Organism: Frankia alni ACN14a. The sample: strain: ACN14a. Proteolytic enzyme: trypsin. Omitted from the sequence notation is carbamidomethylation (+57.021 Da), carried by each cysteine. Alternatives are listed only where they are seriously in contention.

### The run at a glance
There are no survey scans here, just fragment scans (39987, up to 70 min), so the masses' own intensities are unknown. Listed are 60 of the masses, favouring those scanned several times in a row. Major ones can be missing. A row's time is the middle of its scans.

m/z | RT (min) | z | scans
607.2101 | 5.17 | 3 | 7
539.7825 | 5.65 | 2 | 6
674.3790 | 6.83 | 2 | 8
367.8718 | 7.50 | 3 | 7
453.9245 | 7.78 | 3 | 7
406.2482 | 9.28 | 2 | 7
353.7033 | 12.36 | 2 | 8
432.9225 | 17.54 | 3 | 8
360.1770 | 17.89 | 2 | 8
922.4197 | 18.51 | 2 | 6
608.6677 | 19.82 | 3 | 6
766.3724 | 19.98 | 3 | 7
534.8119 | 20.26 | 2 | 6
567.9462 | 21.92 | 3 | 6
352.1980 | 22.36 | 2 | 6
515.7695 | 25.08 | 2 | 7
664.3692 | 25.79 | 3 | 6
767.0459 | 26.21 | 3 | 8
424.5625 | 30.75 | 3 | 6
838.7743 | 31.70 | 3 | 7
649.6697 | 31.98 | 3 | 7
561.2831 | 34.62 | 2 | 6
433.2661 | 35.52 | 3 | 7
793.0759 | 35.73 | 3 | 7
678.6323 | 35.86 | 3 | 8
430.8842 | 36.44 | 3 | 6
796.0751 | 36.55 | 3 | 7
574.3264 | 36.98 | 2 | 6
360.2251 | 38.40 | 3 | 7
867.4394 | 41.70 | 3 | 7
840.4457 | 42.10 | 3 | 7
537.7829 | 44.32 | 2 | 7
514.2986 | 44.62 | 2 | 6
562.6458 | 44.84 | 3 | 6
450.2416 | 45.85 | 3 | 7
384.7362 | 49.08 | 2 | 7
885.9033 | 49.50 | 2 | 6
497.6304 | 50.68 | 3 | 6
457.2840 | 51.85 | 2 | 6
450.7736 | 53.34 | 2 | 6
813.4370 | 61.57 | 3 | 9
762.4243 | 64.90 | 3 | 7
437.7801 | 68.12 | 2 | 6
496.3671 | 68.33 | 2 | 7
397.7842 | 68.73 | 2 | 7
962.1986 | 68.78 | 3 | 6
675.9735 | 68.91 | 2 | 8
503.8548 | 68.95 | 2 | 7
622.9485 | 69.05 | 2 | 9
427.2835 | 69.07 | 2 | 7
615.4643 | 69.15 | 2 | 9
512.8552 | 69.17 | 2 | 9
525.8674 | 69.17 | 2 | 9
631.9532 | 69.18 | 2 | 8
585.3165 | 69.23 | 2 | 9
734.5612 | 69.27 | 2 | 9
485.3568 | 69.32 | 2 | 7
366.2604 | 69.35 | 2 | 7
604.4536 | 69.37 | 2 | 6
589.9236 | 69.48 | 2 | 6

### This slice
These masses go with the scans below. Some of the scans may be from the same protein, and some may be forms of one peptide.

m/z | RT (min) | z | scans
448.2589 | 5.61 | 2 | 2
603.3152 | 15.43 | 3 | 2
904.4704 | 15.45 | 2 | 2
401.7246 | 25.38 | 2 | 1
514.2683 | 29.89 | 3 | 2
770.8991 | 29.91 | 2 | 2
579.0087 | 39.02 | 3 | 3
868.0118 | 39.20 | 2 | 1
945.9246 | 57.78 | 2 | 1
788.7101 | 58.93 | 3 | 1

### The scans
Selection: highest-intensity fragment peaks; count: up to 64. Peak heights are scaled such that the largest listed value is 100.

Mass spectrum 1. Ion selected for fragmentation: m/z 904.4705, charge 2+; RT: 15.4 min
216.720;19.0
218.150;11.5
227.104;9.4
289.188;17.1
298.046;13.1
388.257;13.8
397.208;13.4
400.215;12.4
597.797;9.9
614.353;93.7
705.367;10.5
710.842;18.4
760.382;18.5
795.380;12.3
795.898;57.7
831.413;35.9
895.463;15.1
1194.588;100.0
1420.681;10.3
Peak annotations: 218.150: y2; 227.104: int. PE; 289.188: y3; 388.257: y4; 397.208: int. PEVA; 400.215: b4; 597.797: b11^2; 614.353: y6; 710.842: b13^2; 760.382: b14^2; 795.898: b15^2; 831.413: b16^2; 895.463: prec-18^2; 1194.588: b11; 1420.681: b13
Potential peptides: {"GKVDHALRSDDPEVAAK": "90%"}
Source protein: Oxidoreductase putative phenylacetaldehyde reductase and alcohol dehydrogenase domains (FRAAL2487, Q0RMW0)

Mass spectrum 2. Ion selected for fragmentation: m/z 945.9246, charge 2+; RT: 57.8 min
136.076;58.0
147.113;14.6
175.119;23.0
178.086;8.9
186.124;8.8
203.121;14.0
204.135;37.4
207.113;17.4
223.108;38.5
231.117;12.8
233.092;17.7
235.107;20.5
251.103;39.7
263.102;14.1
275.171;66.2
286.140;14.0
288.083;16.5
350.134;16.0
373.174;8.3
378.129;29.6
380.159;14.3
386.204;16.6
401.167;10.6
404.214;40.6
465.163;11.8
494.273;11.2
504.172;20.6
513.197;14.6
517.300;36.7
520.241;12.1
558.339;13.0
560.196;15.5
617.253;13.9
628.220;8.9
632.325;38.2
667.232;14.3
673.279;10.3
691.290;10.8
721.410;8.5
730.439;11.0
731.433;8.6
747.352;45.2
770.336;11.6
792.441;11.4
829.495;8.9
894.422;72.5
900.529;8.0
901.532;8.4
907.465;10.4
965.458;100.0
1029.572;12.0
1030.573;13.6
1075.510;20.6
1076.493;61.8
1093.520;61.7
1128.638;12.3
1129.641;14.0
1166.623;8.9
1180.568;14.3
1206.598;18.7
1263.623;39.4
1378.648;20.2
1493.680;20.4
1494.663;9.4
Peak annotations: 136.076: imm(Y); 147.113: y1; 186.124: y2-18; 204.135: y2; 207.113: int. SF-28; 223.108: a2; 233.092: b2-18; 235.107: int. SF; 251.103: b2; 263.102: int. FD; 275.171: y3; 286.140: int. DGL; 288.083: int. DDG; 350.134: int. SFD; 378.129: int. FDD; 380.159: b3-18; 386.204: y4-18; 401.167: int. DDGL; 404.214: y4; 465.163: int. SFDD; 513.197: b4; 517.300: y5; 628.220: b5; 632.325: y6; 667.232: b6-18; 747.352: y7; 894.422: y8; 965.458: y9; 1075.510: y10-18; 1076.493: y10-17; 1093.520: y10; 1206.598: y11; 1263.623: y12; 1378.648: y13; 1493.680: y14
Potential peptides: {"YSFDDGLQAFDDLEAGK": "99%"}
Source protein: Oxidoreductase putative phenylacetaldehyde reductase and alcohol dehydrogenase domains (FRAAL2487, Q0RMW0)

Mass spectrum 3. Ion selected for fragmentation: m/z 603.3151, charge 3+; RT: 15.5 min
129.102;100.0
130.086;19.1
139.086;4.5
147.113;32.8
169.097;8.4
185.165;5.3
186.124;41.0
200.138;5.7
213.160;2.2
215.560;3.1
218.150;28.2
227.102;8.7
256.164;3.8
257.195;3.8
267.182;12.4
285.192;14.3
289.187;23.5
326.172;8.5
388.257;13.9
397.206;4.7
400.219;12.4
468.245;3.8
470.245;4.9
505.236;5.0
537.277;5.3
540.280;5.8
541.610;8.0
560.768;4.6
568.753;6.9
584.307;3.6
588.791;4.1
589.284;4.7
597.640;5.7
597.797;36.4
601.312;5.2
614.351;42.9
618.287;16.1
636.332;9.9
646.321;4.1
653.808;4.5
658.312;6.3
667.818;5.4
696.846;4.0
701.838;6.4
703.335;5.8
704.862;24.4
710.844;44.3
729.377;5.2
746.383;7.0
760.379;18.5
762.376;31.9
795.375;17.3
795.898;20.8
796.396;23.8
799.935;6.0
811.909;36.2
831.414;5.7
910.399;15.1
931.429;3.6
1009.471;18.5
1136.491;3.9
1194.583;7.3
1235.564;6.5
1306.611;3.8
Same neutral mass as scan 1, in a different charge state and at about the same time. Shared peaks include that scan's b13^2, b14^2, b15^2, b16^2, y2, y3, y4 and y6.
Peak annotations: 129.102: y1-18; 130.086: y1-17; 147.113: y1; 169.097: b2-17; 186.124: b2; 200.138: y2-18; 218.150: y2; 227.102: int. PE; 257.195: a3; 267.182: b3-18; 285.192: b3; 289.187: y3; 326.172: int. PEV; 388.257: y4; 397.206: int. PEVA; 400.219: b4; 468.245: int. PEVAA; 537.277: b5; 540.280: b10^2; 541.610: y15^3; 584.307: y16^3; 588.791: b11-18^2; 589.284: b11-17^2; 597.640: prec-17^3; 597.797: b11^2; 614.351: y6; 636.332: y12^2; 646.321: b12^2; 701.838: b13-18^2; 704.862: y13^2; 710.844: b13^2; 729.377: y7; 760.379: b14^2; 762.376: y14^2; 795.898: b15^2; 796.396: b15^2 iso1; 811.909: y15^2; 831.414: b16^2; 931.429: y9; 1194.583: b11
Potential peptides: {"GKVDHALRSDDPEVAAK": "99%"}
Source protein: Oxidoreductase putative phenylacetaldehyde reductase and alcohol dehydrogenase domains (FRAAL2487, Q0RMW0)

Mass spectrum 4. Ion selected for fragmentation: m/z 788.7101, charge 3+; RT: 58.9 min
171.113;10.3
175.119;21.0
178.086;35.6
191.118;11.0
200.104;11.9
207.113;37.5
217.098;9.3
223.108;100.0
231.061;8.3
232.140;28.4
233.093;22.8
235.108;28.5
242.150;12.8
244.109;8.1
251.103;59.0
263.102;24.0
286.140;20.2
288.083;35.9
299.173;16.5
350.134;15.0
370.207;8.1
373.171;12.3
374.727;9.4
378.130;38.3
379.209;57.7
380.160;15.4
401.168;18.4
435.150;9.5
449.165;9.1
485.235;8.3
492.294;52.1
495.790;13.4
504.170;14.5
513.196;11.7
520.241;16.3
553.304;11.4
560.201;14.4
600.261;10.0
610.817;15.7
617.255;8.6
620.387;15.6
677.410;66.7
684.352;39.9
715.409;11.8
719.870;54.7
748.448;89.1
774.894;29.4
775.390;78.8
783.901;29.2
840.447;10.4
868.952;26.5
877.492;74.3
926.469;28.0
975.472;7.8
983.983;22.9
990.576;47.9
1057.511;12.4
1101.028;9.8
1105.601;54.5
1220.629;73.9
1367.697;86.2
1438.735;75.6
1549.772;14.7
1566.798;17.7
Against scan 2, this peptide measures about 473.27 Da heavier. The peaks in common include scan 2's b2 and b4. Moved by the same mass: scan 2's y1 to 620.387 (y5 here), y2 to 677.410 (y6 here), y3 to 748.448 (y7 here), y4 to 877.492 (y8 here), y5 to 990.576 (y9 here).
Peak annotations: 171.113: int. GL; 175.119: y1; 200.104: int. QA; 207.113: int. SF-28; 217.098: int. SF-18; 223.108: a2; 231.061: int. DD; 232.140: y2; 233.093: b2-18; 235.108: int. SF; 242.150: int. LQ; 251.103: b2; 263.102: int. FD; 286.140: int. DGL; 288.083: int. DDG; 299.173: int. GLQ; 350.134: int. SFD; 370.207: int. GLQA; 374.727: y7^2; 378.130: int. FDD; 379.209: y3; 380.160: b3-18; 401.168: int. DDGL; 435.150: int. FDDG; 449.165: int. AFDD; 492.294: y4; 495.790: y9^2; 513.196: b4; 553.304: y10^2; 610.817: y11^2; 620.387: y5; 677.410: y6; 684.352: y12^2; 719.870: y13^2; 748.448: y7; 774.894: y14-18^2; 775.390: y14-17^2; 783.901: y14^2; 840.447: y15^2; 868.952: y16^2; 877.492: y8; 926.469: y17^2; 975.472: y18-17^2; 983.983: y18^2; 990.576: y9; 1057.511: y19^2; 1101.028: y20^2; 1105.601: y10; 1220.629: y11; 1367.697: y12; 1438.735: y13; 1549.772: y14-17; 1566.798: y14
Potential peptides: {"YSFDDGLQAFDDLEAGKIFGR": "99%"}
Source protein: Oxidoreductase putative phenylacetaldehyde reductase and alcohol dehydrogenase domains (FRAAL2487, Q0RMW0)

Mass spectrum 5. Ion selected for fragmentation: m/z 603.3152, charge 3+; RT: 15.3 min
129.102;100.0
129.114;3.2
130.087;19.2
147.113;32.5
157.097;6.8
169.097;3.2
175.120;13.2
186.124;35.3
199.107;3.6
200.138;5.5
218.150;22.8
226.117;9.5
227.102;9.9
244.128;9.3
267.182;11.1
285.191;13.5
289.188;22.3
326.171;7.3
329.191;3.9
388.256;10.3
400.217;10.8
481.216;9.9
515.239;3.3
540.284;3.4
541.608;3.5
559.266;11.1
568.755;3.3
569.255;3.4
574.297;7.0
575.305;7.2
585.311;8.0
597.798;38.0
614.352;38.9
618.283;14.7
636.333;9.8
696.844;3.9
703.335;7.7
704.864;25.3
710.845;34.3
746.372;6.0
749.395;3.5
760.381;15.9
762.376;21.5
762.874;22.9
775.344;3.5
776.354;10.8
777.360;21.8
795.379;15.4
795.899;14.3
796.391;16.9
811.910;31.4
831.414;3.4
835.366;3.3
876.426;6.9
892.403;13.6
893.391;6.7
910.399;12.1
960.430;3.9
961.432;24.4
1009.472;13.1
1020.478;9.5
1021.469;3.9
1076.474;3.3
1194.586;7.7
Same precursor as scan 3 and at about the same time. Recurring here: that scan's y3, y4, y6, y12^2, y13^2, y14^2, y15^2 and y15^3.
Peak annotations: 129.102: y1-18; 129.114: imm(R); 130.087: y1-17; 147.113: y1; 169.097: b2-17; 186.124: b2; 199.107: int. PE-28; 200.138: y2-18; 218.150: y2; 227.102: int. PE; 267.182: b3-18; 285.191: b3; 289.188: y3; 326.171: int. PEV; 388.256: y4; 400.217: b4; 540.284: b10^2; 541.608: y15^3; 597.798: b11^2; 614.352: y6; 636.333: y12^2; 704.864: y13^2; 710.845: b13^2; 760.381: b14^2; 762.376: y14^2; 762.874: y14^2 iso1; 795.899: b15^2; 811.910: y15^2; 831.414: b16^2; 1194.586: b11
Potential peptides: {"GKVDHALRSDDPEVAAK": "99%"}
Source protein: Oxidoreductase putative phenylacetaldehyde reductase and alcohol dehydrogenase domains (FRAAL2487, Q0RMW0)

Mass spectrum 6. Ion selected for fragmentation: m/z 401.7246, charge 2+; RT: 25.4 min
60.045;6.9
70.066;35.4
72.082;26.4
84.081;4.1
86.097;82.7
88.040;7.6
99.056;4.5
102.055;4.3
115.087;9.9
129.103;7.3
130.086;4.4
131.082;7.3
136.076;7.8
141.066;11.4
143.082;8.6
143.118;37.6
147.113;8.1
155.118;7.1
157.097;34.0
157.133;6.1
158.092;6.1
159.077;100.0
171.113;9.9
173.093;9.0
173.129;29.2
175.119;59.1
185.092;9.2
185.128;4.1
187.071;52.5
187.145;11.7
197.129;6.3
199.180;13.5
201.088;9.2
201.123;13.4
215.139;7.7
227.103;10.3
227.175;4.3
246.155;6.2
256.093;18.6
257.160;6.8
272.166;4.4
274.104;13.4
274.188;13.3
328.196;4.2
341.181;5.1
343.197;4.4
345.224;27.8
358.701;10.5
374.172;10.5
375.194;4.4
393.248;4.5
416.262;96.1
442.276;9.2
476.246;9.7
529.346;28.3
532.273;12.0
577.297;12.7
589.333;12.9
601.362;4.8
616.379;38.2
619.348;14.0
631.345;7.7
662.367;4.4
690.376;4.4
Peak annotations: 60.045: imm(S); 72.082: imm(V); 86.097: imm(L/I); 88.040: a1; 115.087: int. AA-28; 143.082: int. AA; 143.118: int. AV-28; 157.133: int. LA-28; 158.092: y1-17; 159.077: a2; 171.113: int. AV; 173.129: int. SL-28; 175.119: y1; 185.128: int. LA; 187.071: b2; 201.123: int. SL; 256.093: b3-18; 257.160: y2-17; 274.104: b3; 274.188: y2; 328.196: y3-17; 343.197: int. ASLA; 345.224: y3; 416.262: y4; 529.346: y5; 616.379: y6
Potential peptides: {"DASLAAVR": "99%"}
Source protein: Oxidoreductase putative phenylacetaldehyde reductase and alcohol dehydrogenase domains (FRAAL2487, Q0RMW0)

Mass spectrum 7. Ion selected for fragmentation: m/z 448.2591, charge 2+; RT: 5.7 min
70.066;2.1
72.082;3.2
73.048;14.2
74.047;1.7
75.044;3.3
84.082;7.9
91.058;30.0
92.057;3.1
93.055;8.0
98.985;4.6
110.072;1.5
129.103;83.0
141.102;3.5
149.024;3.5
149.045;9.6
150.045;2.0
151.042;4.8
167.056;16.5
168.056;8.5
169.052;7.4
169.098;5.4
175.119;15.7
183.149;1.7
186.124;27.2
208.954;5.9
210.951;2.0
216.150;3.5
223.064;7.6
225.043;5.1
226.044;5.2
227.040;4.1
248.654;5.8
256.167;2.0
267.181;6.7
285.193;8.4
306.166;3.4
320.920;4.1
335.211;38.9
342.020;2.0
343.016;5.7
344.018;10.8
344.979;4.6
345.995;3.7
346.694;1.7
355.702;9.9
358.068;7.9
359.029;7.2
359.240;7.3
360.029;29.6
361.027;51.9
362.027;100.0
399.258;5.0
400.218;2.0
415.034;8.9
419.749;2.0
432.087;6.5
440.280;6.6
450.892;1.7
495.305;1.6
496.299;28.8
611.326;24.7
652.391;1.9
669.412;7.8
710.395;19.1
Relative to scan 3, the neutral mass is about 912.42 Da lighter. The peaks in common include that scan's b2, b3 and b4. Moved by the same mass, divided by the ion's charge: scan 3's y13^2 to 248.654 (y4^2 here), y14^2 to 306.166 (y5^2 here), y15^2 to 355.702 (y6^2 here).
Peak annotations: 72.082: imm(V); 84.082: imm(K-17); 110.072: imm(H); 169.098: b2-17; 175.119: y1; 186.124: b2; 248.654: y4^2; 267.181: b3-18; 285.193: b3; 306.166: y5^2; 346.694: y6-18^2; 355.702: y6^2; 359.240: y3; 400.218: b4; 419.749: y7^2; 496.299: y4; 611.326: y5; 710.395: y6
Potential peptides: {"GKVDHALR": "99%"}
Source protein: Oxidoreductase putative phenylacetaldehyde reductase and alcohol dehydrogenase domains (FRAAL2487, Q0RMW0)

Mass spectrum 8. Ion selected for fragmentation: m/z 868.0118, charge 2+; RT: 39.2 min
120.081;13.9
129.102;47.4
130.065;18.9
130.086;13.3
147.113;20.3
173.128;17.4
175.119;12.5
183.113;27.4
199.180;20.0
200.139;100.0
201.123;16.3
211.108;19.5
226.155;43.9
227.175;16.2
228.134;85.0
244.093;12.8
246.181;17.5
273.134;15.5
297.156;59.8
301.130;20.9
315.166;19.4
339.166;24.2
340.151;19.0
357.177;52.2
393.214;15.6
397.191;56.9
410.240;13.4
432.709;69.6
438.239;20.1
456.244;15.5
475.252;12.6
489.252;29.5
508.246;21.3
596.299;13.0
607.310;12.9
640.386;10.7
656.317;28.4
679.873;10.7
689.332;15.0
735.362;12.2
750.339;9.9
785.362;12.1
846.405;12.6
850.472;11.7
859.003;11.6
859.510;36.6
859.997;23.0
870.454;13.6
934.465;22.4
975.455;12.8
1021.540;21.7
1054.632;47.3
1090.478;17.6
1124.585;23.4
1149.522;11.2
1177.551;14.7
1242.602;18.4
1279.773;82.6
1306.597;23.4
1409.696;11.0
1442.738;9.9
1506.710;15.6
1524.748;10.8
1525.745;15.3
Peak annotations: 129.102: y1-18; 130.086: y1-17; 147.113: y1; 200.139: a2; 211.108: b2-17; 228.134: b2; 246.181: y2; 339.166: b3-18; 340.151: b3-17; 357.177: b3; 438.239: b4-18; 456.244: b4; 640.386: y13^2; 679.873: b14-18^2; 859.003: prec-18^2; 1054.632: y11; 1279.773: y13
Potential peptides: {"QVEVPKPTIGAGQALVK": "90%"}
Source protein: Oxidoreductase putative phenylacetaldehyde reductase and alcohol dehydrogenase domains (FRAAL2487, Q0RMW0)

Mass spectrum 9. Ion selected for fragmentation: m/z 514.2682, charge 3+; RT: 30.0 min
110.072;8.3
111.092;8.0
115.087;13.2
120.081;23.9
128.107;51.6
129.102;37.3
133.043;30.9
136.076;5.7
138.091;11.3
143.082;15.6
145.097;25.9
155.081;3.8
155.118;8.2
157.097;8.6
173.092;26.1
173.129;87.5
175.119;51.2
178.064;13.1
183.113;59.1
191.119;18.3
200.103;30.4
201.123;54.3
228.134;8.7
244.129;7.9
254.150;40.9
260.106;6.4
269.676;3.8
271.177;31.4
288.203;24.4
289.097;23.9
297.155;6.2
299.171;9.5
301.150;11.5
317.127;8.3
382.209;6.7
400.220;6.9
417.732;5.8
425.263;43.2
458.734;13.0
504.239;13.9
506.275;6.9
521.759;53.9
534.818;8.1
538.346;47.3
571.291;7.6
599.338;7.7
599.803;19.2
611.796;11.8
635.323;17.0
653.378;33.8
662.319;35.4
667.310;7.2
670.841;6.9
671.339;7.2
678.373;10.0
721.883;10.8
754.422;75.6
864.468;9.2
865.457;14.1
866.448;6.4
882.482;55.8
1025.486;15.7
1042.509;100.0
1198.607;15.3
Peak annotations: 110.072: imm(H); 115.087: int. AA-28; 129.102: int. GV-28; 133.043: imm(C(cam)); 143.082: int. AA; 145.097: int. TA-28; 155.081: int. TA-18; 157.097: int. GV; 173.092: int. TA; 173.129: a2; 175.119: y1; 183.113: b2-18; 200.103: int. AAG; 201.123: b2; 228.134: int. AGV; 244.129: int. TAA; 254.150: b3-18; 260.106: int. VC; 269.676: y4^2; 271.177: y2-17; 288.203: y2; 289.097: int. CQ; 299.171: int. AAGV; 301.150: int. TAAG; 317.127: int. GVC; 382.209: b5-18; 400.220: b5; 425.263: y3; 521.759: y8^2; 538.346: y4; 571.291: y9^2; 599.803: y10^2; 635.323: y11^2; 653.378: y5; 670.841: y12^2; 671.339: y12^2 iso1; 754.422: y6; 864.468: y7-18; 865.457: y7-17; 882.482: y7; 1025.486: y8-17; 1042.509: y8; 1198.607: y10
Potential peptides: {"VTAAGVCQTDIHIR": "99%"}
Source protein: Oxidoreductase putative phenylacetaldehyde reductase and alcohol dehydrogenase domains (FRAAL2487, Q0RMW0)

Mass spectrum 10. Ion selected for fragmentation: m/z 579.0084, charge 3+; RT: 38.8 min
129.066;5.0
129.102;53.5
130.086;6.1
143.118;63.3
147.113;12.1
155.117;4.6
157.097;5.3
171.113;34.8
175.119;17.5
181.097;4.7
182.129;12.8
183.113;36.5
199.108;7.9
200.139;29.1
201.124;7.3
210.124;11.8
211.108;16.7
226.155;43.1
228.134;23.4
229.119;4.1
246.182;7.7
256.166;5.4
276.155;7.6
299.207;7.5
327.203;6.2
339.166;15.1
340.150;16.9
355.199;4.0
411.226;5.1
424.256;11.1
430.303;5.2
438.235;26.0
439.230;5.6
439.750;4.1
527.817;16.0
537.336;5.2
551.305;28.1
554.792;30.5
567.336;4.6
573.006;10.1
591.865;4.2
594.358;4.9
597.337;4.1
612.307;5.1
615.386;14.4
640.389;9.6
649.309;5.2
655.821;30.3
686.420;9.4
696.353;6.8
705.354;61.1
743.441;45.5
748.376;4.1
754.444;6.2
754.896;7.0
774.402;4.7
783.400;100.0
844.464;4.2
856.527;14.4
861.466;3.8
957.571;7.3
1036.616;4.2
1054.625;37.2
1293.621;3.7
The same neutral mass as scan 8, at another charge and at about the same time. Recurring here: that scan's b2, y1, y2, y11 and y13^2.
Peak annotations: 129.102: y1-18; 130.086: y1-17; 147.113: y1; 200.139: a2; 210.124: b2-18; 211.108: b2-17; 228.134: b2; 246.182: y2; 327.203: int. KPT; 339.166: b3-18; 340.150: b3-17; 424.256: int. PKPT; 430.303: y4; 438.235: b4-18; 527.817: y11^2; 537.336: int. PKPTI; 573.006: prec-18^3; 591.865: y12^2; 594.358: int. PKPTIG; 615.386: y6; 640.389: y13^2; 686.420: y7; 743.441: y8; 754.444: y15^2; 856.527: y9; 957.571: y10; 1036.616: y11-18; 1054.625: y11
Potential peptides: {"QVEVPKPTIGAGQALVK": "99%"}
Source protein: Oxidoreductase putative phenylacetaldehyde reductase and alcohol dehydrogenase domains (FRAAL2487, Q0RMW0)

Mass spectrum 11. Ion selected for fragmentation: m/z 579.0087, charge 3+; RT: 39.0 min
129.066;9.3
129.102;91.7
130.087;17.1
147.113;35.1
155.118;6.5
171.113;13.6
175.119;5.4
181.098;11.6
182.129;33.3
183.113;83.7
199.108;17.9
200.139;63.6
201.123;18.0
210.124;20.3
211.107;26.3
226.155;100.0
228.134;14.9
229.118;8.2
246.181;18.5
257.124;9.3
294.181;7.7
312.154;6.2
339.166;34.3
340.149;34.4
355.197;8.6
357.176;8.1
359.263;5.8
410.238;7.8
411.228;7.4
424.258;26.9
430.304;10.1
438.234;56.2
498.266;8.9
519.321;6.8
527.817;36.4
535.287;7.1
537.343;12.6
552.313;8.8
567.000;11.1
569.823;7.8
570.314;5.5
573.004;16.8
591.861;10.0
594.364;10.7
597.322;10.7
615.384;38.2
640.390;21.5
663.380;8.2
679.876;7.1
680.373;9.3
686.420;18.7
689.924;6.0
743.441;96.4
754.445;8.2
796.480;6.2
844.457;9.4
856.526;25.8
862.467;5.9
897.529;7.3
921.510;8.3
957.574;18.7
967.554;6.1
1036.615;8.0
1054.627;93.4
Same precursor as scan 10 and at about the same time. Recurring here: scan 10's y8, y9, y10, y11, y11^2, y12^2, y13^2 and y15^2.
Peak annotations: 129.066: int. GA; 129.102: y1-18; 130.087: y1-17; 147.113: y1; 171.113: int. IG; 181.098: int. PT-18; 199.108: int. PT; 200.139: a2; 201.123: int. VE-28; 210.124: b2-18; 211.107: b2-17; 226.155: int. PK; 228.134: b2; 229.118: int. VE; 246.181: y2; 257.124: int. AGQ; 339.166: b3-18; 340.149: b3-17; 357.176: b3; 359.263: y3; 424.258: int. PKPT; 430.304: y4; 438.234: b4-18; 527.817: y11^2; 535.287: b5-18; 537.343: int. PKPTI; 552.313: b11-17^2; 573.004: prec-18^3; 591.861: y12^2; 594.364: int. PKPTIG; 615.384: y6; 640.390: y13^2; 663.380: b6-18; 679.876: b14-18^2; 680.373: b14-17^2; 686.420: y7; 689.924: y14^2; 743.441: y8; 754.445: y15^2; 856.526: y9; 862.467: b8-17; 957.574: y10; 1036.615: y11-18; 1054.627: y11
Potential peptides: {"QVEVPKPTIGAGQALVK": "99%"}
Source protein: Oxidoreductase putative phenylacetaldehyde reductase and alcohol dehydrogenase domains (FRAAL2487, Q0RMW0)

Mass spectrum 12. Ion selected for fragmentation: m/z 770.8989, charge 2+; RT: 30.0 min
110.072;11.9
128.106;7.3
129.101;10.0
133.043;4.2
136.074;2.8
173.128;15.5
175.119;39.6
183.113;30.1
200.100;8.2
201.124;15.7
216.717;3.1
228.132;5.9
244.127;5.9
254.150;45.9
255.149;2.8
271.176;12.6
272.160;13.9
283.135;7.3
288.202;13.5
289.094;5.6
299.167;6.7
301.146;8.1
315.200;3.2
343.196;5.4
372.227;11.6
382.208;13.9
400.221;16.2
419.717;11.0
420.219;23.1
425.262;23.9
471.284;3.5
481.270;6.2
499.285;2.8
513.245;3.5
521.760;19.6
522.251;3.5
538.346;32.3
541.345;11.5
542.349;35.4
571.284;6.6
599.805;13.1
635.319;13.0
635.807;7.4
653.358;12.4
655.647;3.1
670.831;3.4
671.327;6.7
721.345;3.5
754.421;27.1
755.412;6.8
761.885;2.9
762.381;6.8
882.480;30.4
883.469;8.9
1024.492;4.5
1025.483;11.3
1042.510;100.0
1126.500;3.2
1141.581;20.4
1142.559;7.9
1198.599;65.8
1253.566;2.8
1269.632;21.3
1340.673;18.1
The same neutral mass as scan 9, in a different charge state and at about the same time. Recurring here: scan 9's y7, y8, y8^2, y9^2, y10, y10^2, y11^2 and y12^2.
Peak annotations: 110.072: imm(H); 133.043: imm(C(cam)); 173.128: a2; 175.119: y1; 183.113: b2-18; 201.124: b2; 228.132: int. AGV; 244.127: int. TAA; 254.150: b3-18; 271.176: y2-17; 272.160: b3; 288.202: y2; 315.200: a4; 343.196: b4; 372.227: a5; 382.208: b5-18; 400.221: b5; 425.262: y3; 481.270: b6-18; 499.285: b6; 513.245: y8-17^2; 521.760: y8^2; 538.346: y4; 571.284: y9^2; 599.805: y10^2; 635.319: y11^2; 670.831: y12^2; 754.421: y6; 761.885: prec-18^2; 762.381: prec-17^2; 882.480: y7; 1024.492: y8-18; 1025.483: y8-17; 1042.510: y8; 1141.581: y9; 1198.599: y10; 1269.632: y11; 1340.673: y12
Potential peptides: {"VTAAGVCQTDIHIR": "99%"}
Source protein: Oxidoreductase putative phenylacetaldehyde reductase and alcohol dehydrogenase domains (FRAAL2487, Q0RMW0)

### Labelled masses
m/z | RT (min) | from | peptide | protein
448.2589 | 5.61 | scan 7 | GKVDHALR | Oxidoreductase putative phenylacetaldehyde reductase and alcohol dehydrogenase domains (Q0RMW0)
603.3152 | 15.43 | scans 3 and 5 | GKVDHALRSDDPEVAAK | Oxidoreductase putative phenylacetaldehyde reductase and alcohol dehydrogenase domains (Q0RMW0)
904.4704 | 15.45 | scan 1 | GKVDHALRSDDPEVAAK | Oxidoreductase putative phenylacetaldehyde reductase and alcohol dehydrogenase domains (Q0RMW0)
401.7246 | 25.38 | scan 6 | DASLAAVR | Oxidoreductase putative phenylacetaldehyde reductase and alcohol dehydrogenase domains (Q0RMW0)
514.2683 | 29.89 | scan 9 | VTAAGVCQTDIHIR | Oxidoreductase putative phenylacetaldehyde reductase and alcohol dehydrogenase domains (Q0RMW0)
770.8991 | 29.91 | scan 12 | VTAAGVCQTDIHIR | Oxidoreductase putative phenylacetaldehyde reductase and alcohol dehydrogenase domains (Q0RMW0)
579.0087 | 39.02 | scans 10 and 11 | QVEVPKPTIGAGQALVK | Oxidoreductase putative phenylacetaldehyde reductase and alcohol dehydrogenase domains (Q0RMW0)
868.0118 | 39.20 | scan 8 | QVEVPKPTIGAGQALVK | Oxidoreductase putative phenylacetaldehyde reductase and alcohol dehydrogenase domains (Q0RMW0)
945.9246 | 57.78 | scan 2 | YSFDDGLQAFDDLEAGK | Oxidoreductase putative phenylacetaldehyde reductase and alcohol dehydrogenase domains (Q0RMW0)
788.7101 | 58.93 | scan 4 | YSFDDGLQAFDDLEAGKIFGR | Oxidoreductase putative phenylacetaldehyde reductase and alcohol dehydrogenase domains (Q0RMW0)

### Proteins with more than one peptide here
- Scans 1, 2, 3, 4, 5, 6, 7, 8, 9, 10, 11 and 12: 7 peptides of Oxidoreductase putative phenylacetaldehyde reductase and alcohol dehydrogenase domains (FRAAL2487, Q0RMW0). These scans cover residues 24-54, 214-238 and 331-351 of its 361 residues.